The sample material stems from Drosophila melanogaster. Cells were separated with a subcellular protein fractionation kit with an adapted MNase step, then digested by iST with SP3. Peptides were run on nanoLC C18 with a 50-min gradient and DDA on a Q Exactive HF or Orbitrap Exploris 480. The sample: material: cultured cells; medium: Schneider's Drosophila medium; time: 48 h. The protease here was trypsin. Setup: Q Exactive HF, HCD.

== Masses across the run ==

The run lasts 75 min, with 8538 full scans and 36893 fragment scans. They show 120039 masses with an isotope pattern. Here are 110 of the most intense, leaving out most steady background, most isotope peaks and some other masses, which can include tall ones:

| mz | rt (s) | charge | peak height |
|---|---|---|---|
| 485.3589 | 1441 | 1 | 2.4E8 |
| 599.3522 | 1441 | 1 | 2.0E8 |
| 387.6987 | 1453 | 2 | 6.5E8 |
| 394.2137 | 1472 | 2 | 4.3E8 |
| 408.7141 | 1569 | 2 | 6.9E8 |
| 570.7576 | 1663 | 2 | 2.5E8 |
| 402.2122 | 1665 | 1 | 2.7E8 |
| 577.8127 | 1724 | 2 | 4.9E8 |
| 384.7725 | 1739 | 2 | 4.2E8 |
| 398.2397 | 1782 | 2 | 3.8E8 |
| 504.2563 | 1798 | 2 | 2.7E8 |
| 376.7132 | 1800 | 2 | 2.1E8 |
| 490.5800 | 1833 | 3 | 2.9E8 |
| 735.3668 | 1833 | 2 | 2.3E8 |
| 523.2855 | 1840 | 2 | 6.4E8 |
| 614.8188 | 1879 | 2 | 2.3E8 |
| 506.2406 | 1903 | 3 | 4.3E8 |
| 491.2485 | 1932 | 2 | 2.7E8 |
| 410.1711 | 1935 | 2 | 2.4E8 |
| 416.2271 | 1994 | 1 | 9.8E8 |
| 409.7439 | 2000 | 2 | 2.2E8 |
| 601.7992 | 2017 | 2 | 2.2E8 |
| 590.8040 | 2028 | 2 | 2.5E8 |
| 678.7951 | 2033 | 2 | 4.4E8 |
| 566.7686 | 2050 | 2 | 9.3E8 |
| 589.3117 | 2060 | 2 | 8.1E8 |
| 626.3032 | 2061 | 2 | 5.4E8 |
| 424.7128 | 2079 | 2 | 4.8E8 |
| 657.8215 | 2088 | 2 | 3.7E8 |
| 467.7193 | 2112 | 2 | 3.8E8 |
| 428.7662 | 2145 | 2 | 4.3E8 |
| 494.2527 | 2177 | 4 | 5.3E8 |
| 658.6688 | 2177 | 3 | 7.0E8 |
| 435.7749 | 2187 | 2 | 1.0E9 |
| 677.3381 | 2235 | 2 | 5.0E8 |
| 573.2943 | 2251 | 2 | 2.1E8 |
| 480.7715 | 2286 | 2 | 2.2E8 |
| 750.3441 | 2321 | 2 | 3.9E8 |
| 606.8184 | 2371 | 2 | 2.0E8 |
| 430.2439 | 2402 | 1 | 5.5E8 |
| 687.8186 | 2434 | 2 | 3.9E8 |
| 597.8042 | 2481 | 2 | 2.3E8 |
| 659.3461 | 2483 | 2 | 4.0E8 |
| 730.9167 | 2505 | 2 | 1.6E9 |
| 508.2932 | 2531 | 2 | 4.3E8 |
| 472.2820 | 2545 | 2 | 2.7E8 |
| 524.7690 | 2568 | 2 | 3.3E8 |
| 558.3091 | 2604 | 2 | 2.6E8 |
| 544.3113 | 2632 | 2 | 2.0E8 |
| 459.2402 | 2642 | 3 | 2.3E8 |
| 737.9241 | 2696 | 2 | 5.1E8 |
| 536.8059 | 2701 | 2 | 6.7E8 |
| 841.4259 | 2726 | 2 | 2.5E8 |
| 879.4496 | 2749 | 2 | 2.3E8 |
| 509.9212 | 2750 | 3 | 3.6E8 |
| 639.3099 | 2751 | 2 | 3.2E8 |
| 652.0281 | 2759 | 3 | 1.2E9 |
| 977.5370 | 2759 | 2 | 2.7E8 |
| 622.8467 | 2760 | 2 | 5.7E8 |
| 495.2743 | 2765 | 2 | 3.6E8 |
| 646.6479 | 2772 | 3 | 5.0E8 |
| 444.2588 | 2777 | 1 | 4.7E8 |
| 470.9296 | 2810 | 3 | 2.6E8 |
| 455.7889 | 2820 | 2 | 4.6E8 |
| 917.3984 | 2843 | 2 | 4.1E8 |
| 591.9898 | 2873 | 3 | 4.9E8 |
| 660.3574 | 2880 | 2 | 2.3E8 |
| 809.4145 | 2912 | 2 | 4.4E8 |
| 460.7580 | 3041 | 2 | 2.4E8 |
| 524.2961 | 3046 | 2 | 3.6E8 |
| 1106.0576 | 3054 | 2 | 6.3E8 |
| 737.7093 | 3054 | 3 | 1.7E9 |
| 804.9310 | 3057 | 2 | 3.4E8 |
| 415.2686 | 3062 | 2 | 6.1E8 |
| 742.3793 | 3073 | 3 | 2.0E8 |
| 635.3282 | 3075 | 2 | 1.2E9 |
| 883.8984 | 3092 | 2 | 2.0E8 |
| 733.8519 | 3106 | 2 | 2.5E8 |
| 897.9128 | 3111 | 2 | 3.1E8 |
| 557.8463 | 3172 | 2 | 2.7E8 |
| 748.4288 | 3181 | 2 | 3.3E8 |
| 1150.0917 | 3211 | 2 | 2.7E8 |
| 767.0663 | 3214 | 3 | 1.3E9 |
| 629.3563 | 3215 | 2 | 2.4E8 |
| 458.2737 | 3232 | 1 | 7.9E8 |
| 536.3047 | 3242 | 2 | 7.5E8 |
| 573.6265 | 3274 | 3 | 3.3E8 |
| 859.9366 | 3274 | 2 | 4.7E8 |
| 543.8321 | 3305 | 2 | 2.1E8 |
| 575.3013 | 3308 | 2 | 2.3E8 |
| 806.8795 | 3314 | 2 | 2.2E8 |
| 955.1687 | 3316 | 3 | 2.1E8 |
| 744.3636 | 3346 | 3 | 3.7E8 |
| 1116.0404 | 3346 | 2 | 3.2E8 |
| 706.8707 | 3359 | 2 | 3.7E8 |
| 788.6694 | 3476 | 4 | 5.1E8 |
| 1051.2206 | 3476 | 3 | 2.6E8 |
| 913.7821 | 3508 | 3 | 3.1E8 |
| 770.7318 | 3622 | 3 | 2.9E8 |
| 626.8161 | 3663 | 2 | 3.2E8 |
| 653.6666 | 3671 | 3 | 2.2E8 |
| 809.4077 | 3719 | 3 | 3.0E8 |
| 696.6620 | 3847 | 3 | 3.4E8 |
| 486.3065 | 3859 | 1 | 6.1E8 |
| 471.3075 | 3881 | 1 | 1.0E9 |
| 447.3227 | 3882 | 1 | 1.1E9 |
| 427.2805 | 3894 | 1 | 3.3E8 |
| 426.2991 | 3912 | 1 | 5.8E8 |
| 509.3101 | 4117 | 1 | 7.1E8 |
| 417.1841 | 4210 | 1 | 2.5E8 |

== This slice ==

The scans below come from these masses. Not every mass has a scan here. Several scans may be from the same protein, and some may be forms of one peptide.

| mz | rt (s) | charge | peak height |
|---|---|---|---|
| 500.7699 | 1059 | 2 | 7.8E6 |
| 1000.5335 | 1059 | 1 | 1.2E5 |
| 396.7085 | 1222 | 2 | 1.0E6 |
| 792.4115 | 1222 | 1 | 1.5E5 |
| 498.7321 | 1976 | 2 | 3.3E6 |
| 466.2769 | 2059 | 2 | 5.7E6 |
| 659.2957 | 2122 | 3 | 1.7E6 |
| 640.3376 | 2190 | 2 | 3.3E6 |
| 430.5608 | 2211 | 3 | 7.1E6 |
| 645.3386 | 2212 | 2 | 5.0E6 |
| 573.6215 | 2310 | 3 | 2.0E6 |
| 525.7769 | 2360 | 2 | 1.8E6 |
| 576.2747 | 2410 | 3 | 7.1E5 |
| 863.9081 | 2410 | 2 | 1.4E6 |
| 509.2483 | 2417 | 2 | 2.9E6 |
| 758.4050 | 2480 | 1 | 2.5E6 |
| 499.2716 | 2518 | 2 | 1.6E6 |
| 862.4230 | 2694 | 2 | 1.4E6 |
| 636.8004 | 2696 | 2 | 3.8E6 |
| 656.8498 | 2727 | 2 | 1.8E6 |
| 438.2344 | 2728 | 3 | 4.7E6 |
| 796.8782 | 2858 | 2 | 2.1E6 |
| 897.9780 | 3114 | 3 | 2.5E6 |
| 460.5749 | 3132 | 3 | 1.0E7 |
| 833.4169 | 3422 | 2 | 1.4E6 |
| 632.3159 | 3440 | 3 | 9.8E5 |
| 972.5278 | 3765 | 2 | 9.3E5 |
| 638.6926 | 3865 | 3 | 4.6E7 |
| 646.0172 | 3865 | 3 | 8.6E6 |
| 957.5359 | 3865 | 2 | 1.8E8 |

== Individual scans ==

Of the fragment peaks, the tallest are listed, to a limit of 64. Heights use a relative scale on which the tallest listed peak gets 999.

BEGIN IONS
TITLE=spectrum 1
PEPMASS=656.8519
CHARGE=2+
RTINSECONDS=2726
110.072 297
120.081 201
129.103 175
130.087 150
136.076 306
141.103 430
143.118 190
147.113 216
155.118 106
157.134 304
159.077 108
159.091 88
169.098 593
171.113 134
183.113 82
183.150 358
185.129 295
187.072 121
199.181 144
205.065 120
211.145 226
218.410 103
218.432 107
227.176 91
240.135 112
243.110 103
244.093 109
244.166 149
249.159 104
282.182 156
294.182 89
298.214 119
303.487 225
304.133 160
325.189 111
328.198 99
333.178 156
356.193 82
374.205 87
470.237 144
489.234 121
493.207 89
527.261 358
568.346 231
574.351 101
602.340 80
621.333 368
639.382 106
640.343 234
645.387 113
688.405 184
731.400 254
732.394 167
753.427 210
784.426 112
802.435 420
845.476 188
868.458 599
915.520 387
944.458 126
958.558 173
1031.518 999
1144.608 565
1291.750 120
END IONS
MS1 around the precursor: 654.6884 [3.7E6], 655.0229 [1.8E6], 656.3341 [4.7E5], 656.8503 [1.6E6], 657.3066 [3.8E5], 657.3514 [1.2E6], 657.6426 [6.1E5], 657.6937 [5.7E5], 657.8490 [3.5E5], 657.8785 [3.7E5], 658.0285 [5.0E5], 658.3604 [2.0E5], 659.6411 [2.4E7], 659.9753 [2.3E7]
Fragment matches: {"147.113": "y_1", "333.178": "y_3", "470.237": "y_4", "527.261": "y_5", "640.343": "y_6", "753.427": "y_7", "868.458": "y_8", "1031.518": "y_9", "1144.608": "y_10", "621.333": "y_11^2", "169.098": "b_2", "282.182": "b_3", "129.103": "y_1-H2O", "130.087": "y_1-NH3", "141.103": "a_2", "143.118": "internal LG-CO", "159.077": "internal GE-CO", "171.113": "internal LG", "183.150": "internal PL-CO", "187.072": "internal GE", "199.181": "internal LL-CO", "211.145": "internal PL", "227.176": "internal LL", "489.234": "internal PLYD", "110.072": "imm(H)", "136.076": "imm(Y)"}
Candidate sequences:
  APLYDLLGHGEK	99%
Protein: Ribosome biogenesis protein WDR12 homolog (CG6724, Q9VKQ3)

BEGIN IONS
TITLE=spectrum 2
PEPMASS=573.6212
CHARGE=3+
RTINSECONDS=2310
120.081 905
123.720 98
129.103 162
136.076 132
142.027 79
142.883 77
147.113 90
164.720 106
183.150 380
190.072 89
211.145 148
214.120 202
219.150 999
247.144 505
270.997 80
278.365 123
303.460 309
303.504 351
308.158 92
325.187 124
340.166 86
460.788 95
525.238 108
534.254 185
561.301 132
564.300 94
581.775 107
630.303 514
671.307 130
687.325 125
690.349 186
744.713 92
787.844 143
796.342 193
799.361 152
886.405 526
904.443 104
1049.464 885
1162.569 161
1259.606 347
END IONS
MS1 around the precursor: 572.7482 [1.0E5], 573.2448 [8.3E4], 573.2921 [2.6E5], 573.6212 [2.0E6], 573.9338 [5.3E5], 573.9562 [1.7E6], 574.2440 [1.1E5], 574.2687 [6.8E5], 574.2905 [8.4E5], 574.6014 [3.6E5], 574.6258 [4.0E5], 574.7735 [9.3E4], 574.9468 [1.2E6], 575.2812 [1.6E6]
Fragment matches: {"147.113": "y_1", "534.254": "y_5", "671.307": "y_6", "799.361": "y_7", "886.405": "y_8", "1049.464": "y_9", "525.238": "y_9^2", "1162.569": "y_10", "581.775": "y_10^2", "1259.606": "y_11", "630.303": "y_11^2", "687.325": "y_12^2", "247.144": "b_2", "129.103": "y_1-H2O", "219.150": "a_2", "183.150": "internal PI-CO", "211.145": "internal PI", "214.120": "internal VN", "325.187": "internal NPI", "120.081": "imm(F)", "136.076": "imm(Y)"}
Candidate sequences:
  FVVNPIYSQHTNGDK	99%
Protein: Pre-rRNA-processing protein TSR1 homolog (Tsr1, Q9VP47)

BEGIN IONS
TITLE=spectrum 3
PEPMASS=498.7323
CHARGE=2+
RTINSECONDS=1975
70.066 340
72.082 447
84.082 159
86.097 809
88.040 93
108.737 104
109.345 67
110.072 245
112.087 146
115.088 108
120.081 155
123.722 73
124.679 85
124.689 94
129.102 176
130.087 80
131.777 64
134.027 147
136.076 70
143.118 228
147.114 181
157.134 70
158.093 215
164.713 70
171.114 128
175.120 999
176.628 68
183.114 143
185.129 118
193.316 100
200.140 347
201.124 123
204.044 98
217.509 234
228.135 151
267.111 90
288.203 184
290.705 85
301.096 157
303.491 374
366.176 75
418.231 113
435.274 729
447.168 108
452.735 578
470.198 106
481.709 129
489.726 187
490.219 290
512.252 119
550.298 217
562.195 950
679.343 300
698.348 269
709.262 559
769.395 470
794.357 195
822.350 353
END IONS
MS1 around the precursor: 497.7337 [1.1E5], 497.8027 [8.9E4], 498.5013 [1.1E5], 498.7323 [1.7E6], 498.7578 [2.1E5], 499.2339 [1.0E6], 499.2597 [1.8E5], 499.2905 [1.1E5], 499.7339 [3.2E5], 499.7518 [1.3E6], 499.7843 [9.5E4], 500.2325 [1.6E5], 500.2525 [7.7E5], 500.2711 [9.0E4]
Fragment matches: {"175.120": "y_1", "288.203": "y_2", "435.274": "y_3", "550.298": "y_4", "679.343": "y_5", "418.231": "y_6^2", "447.168": "b_3", "562.195": "b_4", "709.262": "b_5", "822.350": "b_6", "158.093": "y_1-NH3", "301.096": "b_2-NH3", "134.027": "a_1", "794.357": "a_6", "489.726": "precursor-H2O^2", "490.219": "precursor-NH3^2", "86.097": "imm(L/I)", "88.040": "imm(D)", "112.087": "imm(R-NH3)", "120.081": "imm(F)"}
Candidate sequences:
  C[+58.0055]REDFLR	90%
Protein: Large ribosomal subunit protein eL21 (RpL21, Q9V9M7)

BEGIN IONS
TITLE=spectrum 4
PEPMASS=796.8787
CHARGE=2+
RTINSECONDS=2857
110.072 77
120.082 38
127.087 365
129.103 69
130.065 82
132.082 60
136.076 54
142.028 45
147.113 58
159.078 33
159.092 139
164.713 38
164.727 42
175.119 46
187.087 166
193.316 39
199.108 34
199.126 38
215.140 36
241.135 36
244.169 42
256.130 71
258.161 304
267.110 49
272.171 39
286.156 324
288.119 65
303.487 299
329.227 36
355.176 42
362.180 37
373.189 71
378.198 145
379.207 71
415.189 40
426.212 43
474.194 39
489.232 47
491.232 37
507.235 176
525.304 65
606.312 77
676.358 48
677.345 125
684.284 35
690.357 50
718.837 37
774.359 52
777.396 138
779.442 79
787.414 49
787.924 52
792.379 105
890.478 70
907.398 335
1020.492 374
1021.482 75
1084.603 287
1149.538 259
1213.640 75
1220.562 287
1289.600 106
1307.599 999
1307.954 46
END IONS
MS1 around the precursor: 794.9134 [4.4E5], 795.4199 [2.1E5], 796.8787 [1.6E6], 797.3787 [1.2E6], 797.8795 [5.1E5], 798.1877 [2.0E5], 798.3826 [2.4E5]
Fragment matches: {"147.113": "y_1", "378.198": "y_4", "507.235": "y_5", "606.312": "y_6", "677.345": "y_7", "792.379": "y_8", "907.398": "y_9", "1020.492": "y_10", "1149.538": "y_11", "1220.562": "y_12", "1307.599": "y_13", "286.156": "b_2", "373.189": "b_3", "129.103": "y_1-H2O", "489.232": "y_5-H2O", "774.359": "y_8-H2O", "1289.600": "y_13-H2O", "355.176": "b_3-H2O", "426.212": "b_4-H2O", "258.161": "a_2", "159.078": "internal SA", "288.119": "internal SAE", "159.092": "imm(W)"}
Candidate sequences:
  VWSAELDDAVEGSSK	99%
Protein: Ribosome biogenesis protein WDR12 homolog (CG6724, Q9VKQ3)

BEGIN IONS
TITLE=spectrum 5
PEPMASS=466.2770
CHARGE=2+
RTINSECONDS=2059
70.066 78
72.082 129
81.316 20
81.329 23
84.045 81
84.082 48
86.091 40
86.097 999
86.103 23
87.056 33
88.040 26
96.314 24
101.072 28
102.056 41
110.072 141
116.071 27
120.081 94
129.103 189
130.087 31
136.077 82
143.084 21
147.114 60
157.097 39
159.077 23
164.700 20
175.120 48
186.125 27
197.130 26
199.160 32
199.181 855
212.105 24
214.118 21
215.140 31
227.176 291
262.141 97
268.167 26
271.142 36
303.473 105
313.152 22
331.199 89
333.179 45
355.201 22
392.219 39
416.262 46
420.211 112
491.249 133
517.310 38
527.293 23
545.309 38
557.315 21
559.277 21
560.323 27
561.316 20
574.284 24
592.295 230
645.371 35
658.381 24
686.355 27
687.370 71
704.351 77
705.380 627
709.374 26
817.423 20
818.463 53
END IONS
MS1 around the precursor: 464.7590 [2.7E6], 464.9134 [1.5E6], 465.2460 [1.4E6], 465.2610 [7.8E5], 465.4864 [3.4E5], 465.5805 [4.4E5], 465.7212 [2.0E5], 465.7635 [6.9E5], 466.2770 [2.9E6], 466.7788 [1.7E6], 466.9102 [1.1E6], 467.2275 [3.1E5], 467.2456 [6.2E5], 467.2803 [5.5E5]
Fragment matches: {"147.114": "y_1", "262.141": "y_2", "333.179": "y_3", "420.211": "y_4", "491.249": "y_5", "592.295": "y_6", "705.380": "y_7", "818.463": "y_8", "227.176": "b_2", "129.103": "y_1-H2O", "130.087": "y_1-NH3", "574.284": "y_6-H2O", "687.370": "y_7-H2O", "199.181": "a_2", "159.077": "internal AS", "197.130": "internal LT-H2O", "215.140": "internal LT", "84.082": "imm(K-NH3)", "86.097": "imm(L/I)", "88.040": "imm(D)"}
Candidate sequences:
  LILTASADK	99%
Protein: Ribosome biogenesis protein WDR12 homolog (CG6724, Q9VKQ3)

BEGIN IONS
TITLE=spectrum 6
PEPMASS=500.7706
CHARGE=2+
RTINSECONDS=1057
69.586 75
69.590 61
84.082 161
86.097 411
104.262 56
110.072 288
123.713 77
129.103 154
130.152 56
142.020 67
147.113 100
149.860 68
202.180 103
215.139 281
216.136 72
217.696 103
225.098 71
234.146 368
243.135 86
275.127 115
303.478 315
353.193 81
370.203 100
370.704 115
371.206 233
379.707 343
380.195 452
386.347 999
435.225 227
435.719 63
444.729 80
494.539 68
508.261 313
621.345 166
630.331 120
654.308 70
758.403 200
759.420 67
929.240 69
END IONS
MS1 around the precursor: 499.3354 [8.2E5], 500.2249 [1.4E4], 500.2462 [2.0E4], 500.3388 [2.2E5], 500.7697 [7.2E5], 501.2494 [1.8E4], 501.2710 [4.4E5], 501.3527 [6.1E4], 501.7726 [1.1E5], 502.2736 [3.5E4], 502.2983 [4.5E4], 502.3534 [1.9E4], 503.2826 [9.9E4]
Fragment matches: {"147.113": "y_1", "234.146": "y_2", "371.206": "y_3", "508.261": "y_4", "621.345": "y_5", "758.403": "y_6", "379.707": "y_6^2", "243.135": "b_2", "380.195": "b_3", "630.331": "b_5", "129.103": "y_1-H2O", "216.136": "y_2-H2O", "353.193": "y_3-H2O", "370.704": "y_6-H2O^2", "435.225": "y_7-H2O^2", "435.719": "y_7-NH3^2", "215.139": "a_2", "225.098": "internal HS", "275.127": "internal HH", "84.082": "imm(K-NH3)", "86.097": "imm(L/I)", "110.072": "imm(H)"}
Candidate sequences:
  IEHIHHSK	99%
Protein: Large ribosomal subunit protein eL21 (RpL21, Q9V9M7)

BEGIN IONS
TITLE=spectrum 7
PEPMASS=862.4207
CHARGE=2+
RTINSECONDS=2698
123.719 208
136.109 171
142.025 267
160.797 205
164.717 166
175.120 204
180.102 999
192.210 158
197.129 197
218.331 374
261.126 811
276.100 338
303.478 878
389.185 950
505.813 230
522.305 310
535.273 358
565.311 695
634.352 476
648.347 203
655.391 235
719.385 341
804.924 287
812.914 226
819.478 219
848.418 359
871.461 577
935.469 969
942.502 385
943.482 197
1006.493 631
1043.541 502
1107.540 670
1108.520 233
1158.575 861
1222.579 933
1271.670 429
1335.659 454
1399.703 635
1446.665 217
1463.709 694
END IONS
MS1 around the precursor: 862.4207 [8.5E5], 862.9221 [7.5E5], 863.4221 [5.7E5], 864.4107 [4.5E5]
Fragment matches: {"175.120": "y_1", "535.273": "y_4", "648.347": "y_5", "719.385": "y_6", "848.418": "y_7", "935.469": "y_8", "1006.493": "y_9", "1107.540": "y_10", "1222.579": "y_11", "1335.659": "y_12", "1463.709": "y_13", "261.126": "b_2", "389.185": "b_3", "655.391": "y_6-CH4SO", "871.461": "y_8-CH4SO", "942.502": "y_9-CH4SO", "1043.541": "y_10-CH4SO", "1158.575": "y_11-CH4SO", "1446.665": "y_13-NH3", "197.129": "b_2-CH4SO", "276.100": "internal M(+15.99)Q"}
Candidate sequences:
  IM(+15.99)QLDTASEALNVM(+15.99)R	99%
Protein: Pre-rRNA-processing protein TSR1 homolog (Tsr1, Q9VP47)

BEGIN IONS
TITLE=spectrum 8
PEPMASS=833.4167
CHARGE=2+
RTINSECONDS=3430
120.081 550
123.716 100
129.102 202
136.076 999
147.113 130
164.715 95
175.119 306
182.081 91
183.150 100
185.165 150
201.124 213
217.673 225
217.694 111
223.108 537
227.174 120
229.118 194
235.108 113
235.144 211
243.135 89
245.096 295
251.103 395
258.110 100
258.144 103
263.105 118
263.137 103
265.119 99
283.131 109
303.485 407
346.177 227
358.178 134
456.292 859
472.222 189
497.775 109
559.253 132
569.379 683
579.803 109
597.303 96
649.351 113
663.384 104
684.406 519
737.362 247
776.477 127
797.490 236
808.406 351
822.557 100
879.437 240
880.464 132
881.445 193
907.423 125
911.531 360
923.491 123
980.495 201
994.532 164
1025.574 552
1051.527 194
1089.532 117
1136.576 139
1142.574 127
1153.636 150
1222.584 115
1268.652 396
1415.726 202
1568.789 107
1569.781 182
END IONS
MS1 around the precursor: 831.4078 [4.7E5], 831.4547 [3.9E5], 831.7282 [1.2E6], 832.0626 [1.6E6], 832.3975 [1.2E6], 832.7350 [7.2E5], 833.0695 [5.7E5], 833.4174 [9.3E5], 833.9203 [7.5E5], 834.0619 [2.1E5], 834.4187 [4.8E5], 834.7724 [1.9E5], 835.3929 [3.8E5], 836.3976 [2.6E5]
Fragment matches: {"175.119": "y_1", "456.292": "y_4", "569.379": "y_5", "684.406": "y_6", "797.490": "y_7", "911.531": "y_8", "1025.574": "y_9", "1153.636": "y_10", "1268.652": "y_11", "1415.726": "y_12", "251.103": "b_2", "223.108": "a_2", "201.124": "internal ID-CO", "229.118": "internal ID", "235.108": "internal FD-CO", "263.105": "internal FD", "120.081": "imm(F)", "136.076": "imm(Y)"}
Candidate sequences:
  SYFDQNNIDLPALR	99%
Protein: Nuclear pore complex protein Nup75 (Nup75, A1YK02)

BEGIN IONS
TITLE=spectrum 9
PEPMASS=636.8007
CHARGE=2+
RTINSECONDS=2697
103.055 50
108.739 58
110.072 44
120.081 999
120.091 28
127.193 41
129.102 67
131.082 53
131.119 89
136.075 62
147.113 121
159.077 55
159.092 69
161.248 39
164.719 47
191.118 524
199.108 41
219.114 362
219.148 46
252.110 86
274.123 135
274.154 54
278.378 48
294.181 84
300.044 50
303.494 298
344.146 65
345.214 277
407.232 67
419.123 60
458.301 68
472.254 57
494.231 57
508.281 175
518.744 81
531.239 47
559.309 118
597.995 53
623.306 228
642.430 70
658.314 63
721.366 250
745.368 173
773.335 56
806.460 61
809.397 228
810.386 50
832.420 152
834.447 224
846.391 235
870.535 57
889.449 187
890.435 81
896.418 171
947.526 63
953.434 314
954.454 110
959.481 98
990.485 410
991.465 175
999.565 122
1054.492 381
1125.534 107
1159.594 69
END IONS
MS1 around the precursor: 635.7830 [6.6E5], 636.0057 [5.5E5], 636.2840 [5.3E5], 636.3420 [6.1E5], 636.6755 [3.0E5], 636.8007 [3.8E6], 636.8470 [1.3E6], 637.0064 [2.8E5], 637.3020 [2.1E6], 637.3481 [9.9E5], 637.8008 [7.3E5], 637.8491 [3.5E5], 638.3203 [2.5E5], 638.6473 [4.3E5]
Fragment matches: {"147.113": "y_1", "407.232": "y_3", "508.281": "y_4", "623.306": "y_5", "809.397": "y_6", "896.418": "y_7", "953.434": "y_8", "1054.492": "y_9", "1125.534": "y_10", "219.114": "b_2", "129.102": "y_1-H2O", "559.309": "y_5-CH4SO", "832.420": "y_7-CH4SO", "889.449": "y_8-CH4SO", "990.485": "y_9-CH4SO", "518.744": "y_9-H2O^2", "191.118": "a_2", "131.082": "internal TG-CO", "159.077": "internal TG", "120.081": "imm(F)", "159.092": "imm(W)"}
Candidate sequences:
  FATGSWDTM(+15.99)LK	99%
Protein: Ribosome biogenesis protein WDR12 homolog (CG6724, Q9VKQ3)

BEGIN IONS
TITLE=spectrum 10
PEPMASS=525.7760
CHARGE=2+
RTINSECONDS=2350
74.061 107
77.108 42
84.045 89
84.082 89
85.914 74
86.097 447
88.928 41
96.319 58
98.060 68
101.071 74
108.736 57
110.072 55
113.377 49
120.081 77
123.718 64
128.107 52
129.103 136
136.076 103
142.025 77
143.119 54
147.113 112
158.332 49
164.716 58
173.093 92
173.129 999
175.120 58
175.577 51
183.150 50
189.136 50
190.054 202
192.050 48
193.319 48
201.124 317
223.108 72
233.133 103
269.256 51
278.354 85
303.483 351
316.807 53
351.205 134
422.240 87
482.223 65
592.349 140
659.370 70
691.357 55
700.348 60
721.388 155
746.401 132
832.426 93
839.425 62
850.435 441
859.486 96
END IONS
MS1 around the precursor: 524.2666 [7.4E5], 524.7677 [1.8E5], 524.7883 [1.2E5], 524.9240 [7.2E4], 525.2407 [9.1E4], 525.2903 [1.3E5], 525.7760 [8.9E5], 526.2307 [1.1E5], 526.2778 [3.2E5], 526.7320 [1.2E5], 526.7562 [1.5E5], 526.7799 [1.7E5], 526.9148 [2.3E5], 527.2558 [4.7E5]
Fragment matches: {"147.113": "y_1", "351.205": "y_3", "422.240": "y_4", "592.349": "y_6", "721.388": "y_7", "850.435": "y_8", "201.124": "b_2", "700.348": "b_7", "129.103": "y_1-H2O", "832.426": "y_8-H2O", "74.061": "a_1", "173.129": "a_2", "84.045": "imm(E-H2O)", "84.082": "imm(K-NH3)", "86.097": "imm(L/I)", "120.081": "imm(F)"}
Candidate sequences:
  TVEEGLAFGK	99%
Protein: Protein penguin (peng, O61345)

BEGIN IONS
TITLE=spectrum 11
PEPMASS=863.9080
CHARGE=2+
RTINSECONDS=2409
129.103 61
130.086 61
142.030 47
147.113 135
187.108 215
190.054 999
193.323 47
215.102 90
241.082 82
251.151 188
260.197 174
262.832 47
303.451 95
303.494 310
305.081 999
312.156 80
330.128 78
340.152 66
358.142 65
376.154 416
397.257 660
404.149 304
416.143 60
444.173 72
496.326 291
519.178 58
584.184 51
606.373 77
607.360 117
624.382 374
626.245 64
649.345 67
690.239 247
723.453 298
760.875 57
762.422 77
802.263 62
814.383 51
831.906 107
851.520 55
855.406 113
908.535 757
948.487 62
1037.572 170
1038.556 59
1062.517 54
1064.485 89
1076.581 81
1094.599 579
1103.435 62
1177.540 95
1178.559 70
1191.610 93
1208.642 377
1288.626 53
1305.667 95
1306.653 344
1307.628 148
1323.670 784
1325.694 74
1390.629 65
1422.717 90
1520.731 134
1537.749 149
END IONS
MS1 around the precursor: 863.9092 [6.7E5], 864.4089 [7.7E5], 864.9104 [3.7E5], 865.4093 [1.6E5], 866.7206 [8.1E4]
Fragment matches: {"147.113": "y_1", "260.197": "y_2", "397.257": "y_3", "496.326": "y_4", "624.382": "y_5", "723.453": "y_6", "851.520": "y_7", "908.535": "y_8", "1037.572": "y_9", "1094.599": "y_10", "1208.642": "y_11", "1323.670": "y_12", "1537.749": "y_14", "190.054": "b_1", "305.081": "b_2", "404.149": "b_3", "519.178": "b_4", "690.239": "b_6", "1103.435": "b_10", "129.103": "y_1-H2O", "130.086": "y_1-NH3", "607.360": "y_5-NH3", "1076.581": "y_10-H2O", "1191.610": "y_11-NH3", "1305.667": "y_12-H2O", "1306.653": "y_12-NH3", "1520.731": "y_14-NH3", "760.875": "y_14-NH3^2", "241.082": "b_2-CH4SO", "340.152": "b_3-CH4SO", "626.245": "b_6-CH4SO", "802.263": "b_7-NH3", "376.154": "a_3", "831.906": "precursor-CH4SO^2", "187.108": "internal DV-CO", "215.102": "internal DV", "251.151": "internal HL", "330.128": "internal DVD", "416.143": "internal DNGE", "444.173": "internal DVDN"}
Candidate sequences:
  (+42.01)-M(+15.99)DVDNGEGQVQVHLK	99%
Protein: Ribosome biogenesis protein WDR12 homolog (CG6724, Q9VKQ3)

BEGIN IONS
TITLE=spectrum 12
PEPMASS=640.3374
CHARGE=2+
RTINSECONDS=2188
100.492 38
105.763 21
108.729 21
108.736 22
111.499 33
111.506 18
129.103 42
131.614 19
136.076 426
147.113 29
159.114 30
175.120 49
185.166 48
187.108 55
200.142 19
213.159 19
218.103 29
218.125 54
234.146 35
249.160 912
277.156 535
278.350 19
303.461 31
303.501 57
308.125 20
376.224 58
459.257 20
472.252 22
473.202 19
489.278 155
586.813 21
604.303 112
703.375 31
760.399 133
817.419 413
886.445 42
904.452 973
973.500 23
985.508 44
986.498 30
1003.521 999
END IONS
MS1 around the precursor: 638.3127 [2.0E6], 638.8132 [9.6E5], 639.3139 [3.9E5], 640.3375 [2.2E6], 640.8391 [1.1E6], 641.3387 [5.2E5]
Fragment matches: {"175.120": "y_1", "489.278": "y_4", "604.303": "y_5", "703.375": "y_6", "760.399": "y_7", "817.419": "y_8", "904.452": "y_9", "1003.521": "y_10", "277.156": "b_2", "376.224": "b_3", "472.252": "y_4-NH3", "886.445": "y_9-H2O", "985.508": "y_10-H2O", "986.498": "y_10-NH3", "249.160": "a_2", "159.114": "internal VS-CO", "185.166": "internal IV-CO", "187.108": "internal VS", "213.159": "internal IV", "136.076": "imm(Y)"}
Candidate sequences:
  YIVSGGVDNTVR	99%
Protein: Ribosome biogenesis protein WDR12 homolog (CG6724, Q9VKQ3)

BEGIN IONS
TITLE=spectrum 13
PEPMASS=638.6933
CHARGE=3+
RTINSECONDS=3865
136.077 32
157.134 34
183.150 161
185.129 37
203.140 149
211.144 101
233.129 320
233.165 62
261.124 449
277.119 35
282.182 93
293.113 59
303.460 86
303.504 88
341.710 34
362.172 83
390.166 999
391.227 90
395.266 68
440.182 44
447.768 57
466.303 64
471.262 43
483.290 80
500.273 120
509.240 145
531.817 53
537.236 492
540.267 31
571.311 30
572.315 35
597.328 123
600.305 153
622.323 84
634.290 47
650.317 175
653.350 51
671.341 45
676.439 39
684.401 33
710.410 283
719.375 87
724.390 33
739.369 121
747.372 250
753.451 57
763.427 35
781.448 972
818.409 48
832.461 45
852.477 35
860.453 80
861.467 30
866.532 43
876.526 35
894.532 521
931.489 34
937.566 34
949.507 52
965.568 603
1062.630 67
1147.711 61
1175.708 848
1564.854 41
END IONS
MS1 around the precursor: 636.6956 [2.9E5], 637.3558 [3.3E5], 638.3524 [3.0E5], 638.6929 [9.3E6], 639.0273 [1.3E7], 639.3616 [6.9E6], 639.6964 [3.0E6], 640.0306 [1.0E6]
Fragment matches: {"203.140": "y_2", "739.369": "y_6", "949.507": "y_8", "500.273": "b_4", "597.328": "b_5", "710.410": "b_6", "781.448": "b_7", "391.227": "b_7^2", "894.532": "b_8", "447.768": "b_8^2", "965.568": "b_9", "483.290": "b_9^2", "1062.630": "b_10", "531.817": "b_10^2", "1175.708": "b_11", "1564.854": "b_14", "185.129": "y_2-H2O", "931.489": "y_8-H2O", "876.526": "b_8-H2O", "753.451": "a_7", "866.532": "a_8", "1147.711": "a_11", "183.150": "internal PI-CO", "211.144": "internal PI", "233.129": "internal PY-CO", "261.124": "internal PY", "277.119": "internal EF", "282.182": "internal PIA", "293.113": "internal YE", "390.166": "internal PYE", "395.266": "internal PIAL", "440.182": "internal YEF", "466.303": "internal PIALA", "471.262": "internal PIPY", "537.236": "internal PYEF", "600.305": "internal PIPYE", "650.317": "internal PYEFI", "747.372": "internal PIPYEF", "136.077": "imm(Y)"}
Candidate sequences:
  KLEEPIALAPIPYEFIA	99%
Protein: Large ribosomal subunit protein eL21 (RpL21, Q9V9M7)

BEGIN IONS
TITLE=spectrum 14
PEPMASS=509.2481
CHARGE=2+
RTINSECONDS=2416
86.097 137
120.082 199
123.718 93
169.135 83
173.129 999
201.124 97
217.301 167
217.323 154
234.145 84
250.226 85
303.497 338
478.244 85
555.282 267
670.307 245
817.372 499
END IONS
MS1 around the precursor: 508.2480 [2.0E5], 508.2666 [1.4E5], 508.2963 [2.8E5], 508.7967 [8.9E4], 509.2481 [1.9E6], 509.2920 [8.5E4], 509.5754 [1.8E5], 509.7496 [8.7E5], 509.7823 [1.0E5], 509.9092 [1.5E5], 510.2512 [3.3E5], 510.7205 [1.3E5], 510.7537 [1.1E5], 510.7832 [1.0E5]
Fragment matches: {"234.145": "y_2", "555.282": "y_5", "670.307": "y_6", "817.372": "y_7", "201.124": "b_2", "173.129": "a_2", "86.097": "imm(L/I)", "120.082": "imm(F)"}
Candidate sequences:
  SIFDASYSK	99%
Protein: Ribosome biogenesis protein WDR12 homolog (CG6724, Q9VKQ3)

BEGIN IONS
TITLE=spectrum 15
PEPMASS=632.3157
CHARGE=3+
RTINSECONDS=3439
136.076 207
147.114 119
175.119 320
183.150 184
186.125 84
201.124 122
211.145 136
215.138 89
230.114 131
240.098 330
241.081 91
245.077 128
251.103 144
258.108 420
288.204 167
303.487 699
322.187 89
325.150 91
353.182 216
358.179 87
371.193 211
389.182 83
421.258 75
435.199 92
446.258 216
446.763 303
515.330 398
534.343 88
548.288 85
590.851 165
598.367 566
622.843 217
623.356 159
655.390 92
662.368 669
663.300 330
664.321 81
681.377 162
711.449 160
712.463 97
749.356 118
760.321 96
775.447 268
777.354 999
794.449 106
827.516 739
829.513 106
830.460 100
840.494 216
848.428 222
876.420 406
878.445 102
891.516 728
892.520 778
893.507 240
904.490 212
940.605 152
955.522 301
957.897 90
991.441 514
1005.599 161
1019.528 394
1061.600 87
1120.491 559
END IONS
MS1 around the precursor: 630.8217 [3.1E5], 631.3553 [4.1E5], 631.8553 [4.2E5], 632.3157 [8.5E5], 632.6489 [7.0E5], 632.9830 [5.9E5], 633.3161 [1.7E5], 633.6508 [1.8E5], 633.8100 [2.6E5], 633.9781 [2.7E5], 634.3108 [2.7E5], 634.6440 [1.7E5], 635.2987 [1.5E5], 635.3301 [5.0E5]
Fragment matches: {"175.119": "y_1", "288.204": "y_2", "515.330": "y_4", "662.368": "y_5", "775.447": "y_6", "904.490": "y_7", "1019.528": "y_8", "435.199": "b_3", "663.300": "b_5", "777.354": "b_6", "389.182": "b_6^2", "876.420": "b_7", "991.441": "b_8", "1120.491": "b_9", "598.367": "y_5-CH4SO", "711.449": "y_6-CH4SO", "840.494": "y_7-CH4SO", "955.522": "y_8-CH4SO", "760.321": "b_6-NH3", "251.103": "a_2", "749.356": "a_6", "848.428": "a_7", "136.076": "imm(Y)"}
Candidate sequences:
  DYRVENVDEIM(+15.99)NLLR	99%
Protein: Nuclear pore complex protein Nup75 (Nup75, A1YK02)
Probable second peptide in the scan: QEIPIM(+15.99)IVFR [z=2] - b_2 258.108, y_2 322.187, b_3 371.193, y_3 421.258, y_4 534.343, y_5 681.377, y_7 891.516

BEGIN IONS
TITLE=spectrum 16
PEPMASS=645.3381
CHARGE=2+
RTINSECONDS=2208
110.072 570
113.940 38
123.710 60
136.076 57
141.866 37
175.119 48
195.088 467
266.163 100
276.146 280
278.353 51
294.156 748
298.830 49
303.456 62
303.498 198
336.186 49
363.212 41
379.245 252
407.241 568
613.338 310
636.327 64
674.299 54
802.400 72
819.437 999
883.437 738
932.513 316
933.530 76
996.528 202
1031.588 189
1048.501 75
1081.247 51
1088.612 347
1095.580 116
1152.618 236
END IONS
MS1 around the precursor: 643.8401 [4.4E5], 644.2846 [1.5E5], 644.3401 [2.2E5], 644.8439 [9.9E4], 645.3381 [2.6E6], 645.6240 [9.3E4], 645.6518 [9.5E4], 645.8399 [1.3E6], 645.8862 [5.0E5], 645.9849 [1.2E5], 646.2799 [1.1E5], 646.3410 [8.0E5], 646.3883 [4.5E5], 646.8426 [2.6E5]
Fragment matches: {"175.119": "y_1", "883.437": "y_7", "996.528": "y_8", "1095.580": "y_9", "1152.618": "y_10", "195.088": "b_2", "294.156": "b_3", "407.241": "b_4", "819.437": "y_7-CH4SO", "1031.588": "y_9-CH4SO", "1088.612": "y_10-CH4SO", "276.146": "b_3-H2O", "266.163": "a_3", "379.245": "a_4", "613.338": "precursor-CH4SO^2", "636.327": "precursor-H2O^2", "110.072": "imm(H)", "136.076": "imm(Y)"}
Candidate sequences:
  HGVIPLSTYM(+15.99)R	99%
Protein: Large ribosomal subunit protein eL21 (RpL21, Q9V9M7)

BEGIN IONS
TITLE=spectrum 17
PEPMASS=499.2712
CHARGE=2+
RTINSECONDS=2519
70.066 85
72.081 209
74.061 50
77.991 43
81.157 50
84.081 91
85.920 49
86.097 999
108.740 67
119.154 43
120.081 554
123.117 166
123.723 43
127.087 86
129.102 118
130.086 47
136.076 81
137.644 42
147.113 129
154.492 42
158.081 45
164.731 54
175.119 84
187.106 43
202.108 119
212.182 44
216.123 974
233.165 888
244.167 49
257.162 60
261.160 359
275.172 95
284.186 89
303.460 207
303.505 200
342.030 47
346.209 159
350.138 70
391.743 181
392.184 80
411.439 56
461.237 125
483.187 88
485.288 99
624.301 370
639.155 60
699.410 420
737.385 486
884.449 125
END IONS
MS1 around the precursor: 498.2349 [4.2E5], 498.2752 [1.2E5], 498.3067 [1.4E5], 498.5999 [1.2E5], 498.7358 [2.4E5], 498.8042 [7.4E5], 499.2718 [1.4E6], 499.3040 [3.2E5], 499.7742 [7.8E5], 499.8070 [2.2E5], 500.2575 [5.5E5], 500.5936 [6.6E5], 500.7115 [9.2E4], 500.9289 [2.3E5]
Fragment matches: {"147.113": "y_1", "275.172": "y_2", "346.209": "y_3", "461.237": "y_4", "624.301": "y_5", "737.385": "y_6", "884.449": "y_7", "261.160": "b_2", "129.102": "y_1-H2O", "130.086": "y_1-NH3", "257.162": "y_2-H2O", "233.165": "a_2", "350.138": "internal YDA", "392.184": "internal IYD", "84.081": "imm(K-NH3)", "86.097": "imm(L/I)", "120.081": "imm(F)", "136.076": "imm(Y)"}
Candidate sequences:
  LFIYDAQK	99%
Protein: Nuclear pore complex protein Nup75 (Nup75, A1YK02)

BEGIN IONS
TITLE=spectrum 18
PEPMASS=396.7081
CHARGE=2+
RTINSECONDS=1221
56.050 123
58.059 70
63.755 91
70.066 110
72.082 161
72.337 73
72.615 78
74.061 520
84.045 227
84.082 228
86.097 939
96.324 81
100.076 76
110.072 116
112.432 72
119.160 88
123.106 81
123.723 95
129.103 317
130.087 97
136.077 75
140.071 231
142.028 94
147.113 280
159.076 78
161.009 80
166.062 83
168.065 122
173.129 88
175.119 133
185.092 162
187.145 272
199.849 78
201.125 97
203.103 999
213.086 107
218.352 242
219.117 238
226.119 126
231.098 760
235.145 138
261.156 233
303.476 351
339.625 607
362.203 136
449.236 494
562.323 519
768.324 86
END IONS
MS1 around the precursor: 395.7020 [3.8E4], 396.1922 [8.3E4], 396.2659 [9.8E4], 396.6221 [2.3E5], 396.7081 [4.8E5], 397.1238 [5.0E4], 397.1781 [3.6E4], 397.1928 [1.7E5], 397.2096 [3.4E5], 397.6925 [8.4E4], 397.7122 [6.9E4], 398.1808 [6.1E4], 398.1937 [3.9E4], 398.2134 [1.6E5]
Fragment matches: {"147.113": "y_1", "261.156": "y_2", "362.203": "y_3", "449.236": "y_4", "562.323": "y_5", "231.098": "b_2", "129.103": "y_1-H2O", "130.087": "y_1-NH3", "213.086": "b_2-H2O", "74.061": "a_1", "203.103": "a_2", "173.129": "internal IS-CO", "201.125": "internal IS", "84.045": "imm(E-H2O)", "84.082": "imm(K-NH3)", "86.097": "imm(L/I)"}
Candidate sequences:
  TEISTNK	99%
Protein: Ribosome biogenesis protein WDR12 homolog (CG6724, Q9VKQ3)

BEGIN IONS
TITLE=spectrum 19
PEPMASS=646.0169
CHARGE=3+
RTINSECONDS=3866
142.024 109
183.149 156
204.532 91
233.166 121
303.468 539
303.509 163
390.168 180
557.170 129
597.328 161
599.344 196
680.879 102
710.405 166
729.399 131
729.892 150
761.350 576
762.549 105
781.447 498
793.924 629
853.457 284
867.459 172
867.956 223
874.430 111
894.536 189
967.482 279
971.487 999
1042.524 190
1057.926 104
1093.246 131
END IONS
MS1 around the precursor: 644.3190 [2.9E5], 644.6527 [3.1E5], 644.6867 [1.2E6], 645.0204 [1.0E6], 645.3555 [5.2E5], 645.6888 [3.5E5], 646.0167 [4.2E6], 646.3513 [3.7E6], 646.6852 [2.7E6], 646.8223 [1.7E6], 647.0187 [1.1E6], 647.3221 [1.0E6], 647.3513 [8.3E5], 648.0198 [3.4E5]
Compared with scan 13, the neutral mass is about 21.97 Da heavier. The peaks in common include scan 13's b_5, b_6, b_7 and b_8. Shifted by that mass: scan 13's y_6 to 761.350, y_8 to 971.487.
Fragment matches: {"761.350": "y_6", "874.430": "y_7", "971.487": "y_8", "1042.524": "y_9", "597.328": "b_5", "710.405": "b_6", "781.447": "b_7", "894.536": "b_8", "793.924": "b_14^2", "867.459": "b_15^2", "867.956": "b_15^2+i"}
Candidate sequences:
  KLEEPIALAPIPYEFIA, carrying a sodium ion in place of a proton (+21.982 Da) at an undetermined site	90%
Protein: Large ribosomal subunit protein eL21 (RpL21, Q9V9M7)

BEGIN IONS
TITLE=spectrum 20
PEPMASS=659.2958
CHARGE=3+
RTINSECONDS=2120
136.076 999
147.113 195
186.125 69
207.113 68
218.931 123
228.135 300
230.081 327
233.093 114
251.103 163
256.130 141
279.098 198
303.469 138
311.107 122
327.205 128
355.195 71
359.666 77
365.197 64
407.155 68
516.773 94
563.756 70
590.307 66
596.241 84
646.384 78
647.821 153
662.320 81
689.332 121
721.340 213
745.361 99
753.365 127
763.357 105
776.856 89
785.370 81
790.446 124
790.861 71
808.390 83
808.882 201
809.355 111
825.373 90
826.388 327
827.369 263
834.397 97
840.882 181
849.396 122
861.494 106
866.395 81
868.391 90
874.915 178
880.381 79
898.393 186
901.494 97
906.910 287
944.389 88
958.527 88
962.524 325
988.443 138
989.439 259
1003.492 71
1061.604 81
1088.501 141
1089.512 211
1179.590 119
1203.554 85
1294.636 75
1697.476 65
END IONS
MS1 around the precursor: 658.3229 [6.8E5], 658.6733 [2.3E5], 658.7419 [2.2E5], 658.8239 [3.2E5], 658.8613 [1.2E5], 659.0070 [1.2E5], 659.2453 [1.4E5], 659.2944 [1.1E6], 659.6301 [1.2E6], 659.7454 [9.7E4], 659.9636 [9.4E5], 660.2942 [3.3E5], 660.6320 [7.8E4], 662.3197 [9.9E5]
Fragment matches: {"147.113": "y_1", "646.384": "y_5", "516.773": "y_8^2", "1179.590": "y_9", "590.307": "y_9^2", "1294.636": "y_10", "647.821": "y_10^2", "721.340": "y_11^2", "785.370": "y_12^2", "849.396": "y_13^2", "906.910": "y_14^2", "279.098": "b_2", "407.155": "b_3", "753.365": "y_12-CH4SO^2", "776.856": "y_12-NH3^2", "840.882": "y_13-NH3^2", "874.915": "y_14-CH4SO^2", "898.393": "y_14-NH3^2", "251.103": "a_2", "988.443": "precursor^2", "136.076": "imm(Y)"}
Candidate sequences:
  YDQQM(+15.99)DFQEERETLK	99%
Protein: Pre-rRNA-processing protein TSR1 homolog (Tsr1, Q9VP47)

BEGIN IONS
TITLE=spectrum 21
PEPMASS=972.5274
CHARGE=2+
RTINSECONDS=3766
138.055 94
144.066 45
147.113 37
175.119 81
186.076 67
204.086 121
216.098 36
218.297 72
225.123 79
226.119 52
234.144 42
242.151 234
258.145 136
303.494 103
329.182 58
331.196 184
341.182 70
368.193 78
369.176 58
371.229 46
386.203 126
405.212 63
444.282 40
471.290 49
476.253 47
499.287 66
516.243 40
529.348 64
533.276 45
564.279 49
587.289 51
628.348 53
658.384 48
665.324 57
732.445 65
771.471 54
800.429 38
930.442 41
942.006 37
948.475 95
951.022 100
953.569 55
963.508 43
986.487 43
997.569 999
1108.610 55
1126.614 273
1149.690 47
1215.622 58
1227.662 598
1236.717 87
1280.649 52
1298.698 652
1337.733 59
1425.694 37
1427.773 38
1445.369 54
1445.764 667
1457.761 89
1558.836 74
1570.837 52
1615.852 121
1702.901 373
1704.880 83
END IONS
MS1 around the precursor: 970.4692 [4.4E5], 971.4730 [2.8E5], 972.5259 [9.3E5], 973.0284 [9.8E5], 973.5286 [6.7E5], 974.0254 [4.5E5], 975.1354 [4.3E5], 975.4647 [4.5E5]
Fragment matches: {"175.119": "y_1", "529.348": "y_4", "658.384": "y_5", "771.471": "y_6", "997.569": "y_8", "1126.614": "y_9", "1227.662": "y_10", "1298.698": "y_11", "1445.764": "y_12", "1558.836": "y_13", "1615.852": "y_14", "1702.901": "y_15", "242.151": "b_2", "329.182": "b_3", "386.203": "b_4", "499.287": "b_5", "1108.610": "y_9-H2O", "225.123": "b_2-NH3", "368.193": "b_4-H2O", "369.176": "b_4-NH3", "628.348": "b_6-H2O", "800.429": "b_8-H2O", "471.290": "a_5", "216.098": "internal QS", "258.145": "internal SGL", "405.212": "internal SGLF"}
Candidate sequences:
  IQSGLFATEPELEQLIR	99%
Protein: Nuclear pore complex protein Nup75 (Nup75, A1YK02)

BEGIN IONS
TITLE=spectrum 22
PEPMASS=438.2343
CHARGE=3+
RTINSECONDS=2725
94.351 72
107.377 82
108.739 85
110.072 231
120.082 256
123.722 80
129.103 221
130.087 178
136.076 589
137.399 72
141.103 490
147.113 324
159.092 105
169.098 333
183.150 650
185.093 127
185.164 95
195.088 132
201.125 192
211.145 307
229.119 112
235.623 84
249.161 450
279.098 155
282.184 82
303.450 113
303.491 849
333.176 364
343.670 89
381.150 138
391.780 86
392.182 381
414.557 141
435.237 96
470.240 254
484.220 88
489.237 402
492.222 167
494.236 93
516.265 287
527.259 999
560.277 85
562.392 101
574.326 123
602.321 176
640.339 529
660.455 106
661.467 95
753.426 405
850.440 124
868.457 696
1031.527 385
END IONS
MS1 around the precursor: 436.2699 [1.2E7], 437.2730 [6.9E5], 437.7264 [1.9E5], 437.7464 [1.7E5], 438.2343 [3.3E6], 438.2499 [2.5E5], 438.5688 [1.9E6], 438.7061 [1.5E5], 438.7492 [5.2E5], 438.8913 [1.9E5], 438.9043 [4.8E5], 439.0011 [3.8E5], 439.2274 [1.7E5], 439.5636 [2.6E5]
The same neutral mass as scan 1, in a different charge state and at about the same time. Recurring here: scan 1's y_1, y_3, y_4, y_5, y_6, y_7, y_8 and y_9.
Fragment matches: {"147.113": "y_1", "333.176": "y_3", "470.240": "y_4", "235.623": "y_4^2", "527.259": "y_5", "640.339": "y_6", "753.426": "y_7", "868.457": "y_8", "1031.527": "y_9", "516.265": "y_9^2", "414.557": "y_11^3", "169.098": "b_2", "282.184": "b_3", "560.277": "b_5", "129.103": "y_1-H2O", "130.087": "y_1-NH3", "850.440": "y_8-H2O", "141.103": "a_2", "183.150": "internal PL-CO", "195.088": "internal GH", "201.125": "internal DL-CO", "211.145": "internal PL", "229.119": "internal DL", "279.098": "internal YD", "392.182": "internal LYD", "489.237": "internal PLYD", "602.321": "internal PLYDL", "110.072": "imm(H)", "136.076": "imm(Y)"}
Candidate sequences:
  APLYDLLGHGEK	99%
Protein: Ribosome biogenesis protein WDR12 homolog (CG6724, Q9VKQ3)

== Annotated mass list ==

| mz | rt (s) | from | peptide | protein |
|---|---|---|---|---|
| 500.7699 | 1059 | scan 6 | IEHIHHSK | RpL21 |
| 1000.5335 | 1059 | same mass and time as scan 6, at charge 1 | IEHIHHSK | RpL21 |
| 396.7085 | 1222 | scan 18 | TEISTNK | CG6724 |
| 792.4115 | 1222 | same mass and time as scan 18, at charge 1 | TEISTNK | CG6724 |
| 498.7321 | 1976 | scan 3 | C[+58.0055]REDFLR | RpL21 |
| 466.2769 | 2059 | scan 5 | LILTASADK | CG6724 |
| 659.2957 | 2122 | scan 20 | YDQQM(+15.99)DFQEERETLK | Tsr1 |
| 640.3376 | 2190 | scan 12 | YIVSGGVDNTVR | CG6724 |
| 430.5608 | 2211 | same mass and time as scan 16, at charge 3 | HGVIPLSTYM(+15.99)R | RpL21 |
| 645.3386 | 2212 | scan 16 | HGVIPLSTYM(+15.99)R | RpL21 |
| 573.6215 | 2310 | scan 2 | FVVNPIYSQHTNGDK | Tsr1 |
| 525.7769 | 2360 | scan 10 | TVEEGLAFGK | peng |
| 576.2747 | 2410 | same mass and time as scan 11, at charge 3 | (+42.01)-M(+15.99)DVDNGEGQVQVHLK | CG6724 |
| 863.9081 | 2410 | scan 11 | (+42.01)-M(+15.99)DVDNGEGQVQVHLK | CG6724 |
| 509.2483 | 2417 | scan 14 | SIFDASYSK | CG6724 |
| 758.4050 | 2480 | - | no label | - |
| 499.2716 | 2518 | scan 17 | LFIYDAQK | Nup75 |
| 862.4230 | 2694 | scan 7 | IM(+15.99)QLDTASEALNVM(+15.99)R | Tsr1 |
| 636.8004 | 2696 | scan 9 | FATGSWDTM(+15.99)LK | CG6724 |
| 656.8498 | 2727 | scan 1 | APLYDLLGHGEK | CG6724 |
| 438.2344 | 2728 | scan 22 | APLYDLLGHGEK | CG6724 |
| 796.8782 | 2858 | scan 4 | VWSAELDDAVEGSSK | CG6724 |
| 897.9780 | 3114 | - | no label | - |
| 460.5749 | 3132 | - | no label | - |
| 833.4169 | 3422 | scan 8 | SYFDQNNIDLPALR | Nup75 |
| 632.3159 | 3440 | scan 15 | DYRVENVDEIM(+15.99)NLLR | Nup75 |
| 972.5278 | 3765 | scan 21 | IQSGLFATEPELEQLIR | Nup75 |
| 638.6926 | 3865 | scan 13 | KLEEPIALAPIPYEFIA | RpL21 |
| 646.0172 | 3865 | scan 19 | KLEEPIALAPIPYEFIA and a sodium ion in place of a proton (+21.982 Da), position not fixed by the fragments | RpL21 |
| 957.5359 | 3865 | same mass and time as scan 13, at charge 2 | KLEEPIALAPIPYEFIA | RpL21 |

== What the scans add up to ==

- Scans 1, 4, 5, 9, 11, 12, 14, 18 and 22: 8 peptides of Ribosome biogenesis protein WDR12 homolog (CG6724, Q9VKQ3). These scans cover residues 1-15, 209-234, 287-302, 306-314, 372-383 and 394-405 of its 420 residues.
- Scans 2, 7 and 20: 3 peptides of Pre-rRNA-processing protein TSR1 homolog (Tsr1, Q9VP47). These scans cover residues 227-241, 464-478 and 629-643 of its 814 residues.
- Scans 3, 6, 13, 16 and 19: 4 peptides of Large ribosomal subunit protein eL21 (RpL21, Q9V9M7). These scans cover residues 22-32, 93-107 and 143-159 of its 159 residues.
- Scans 8, 15, 17 and 21: 4 peptides of Nuclear pore complex protein Nup75 (Nup75, A1YK02). These scans cover residues 268-284, 360-367, 390-403 and 634-648 of its 668 residues.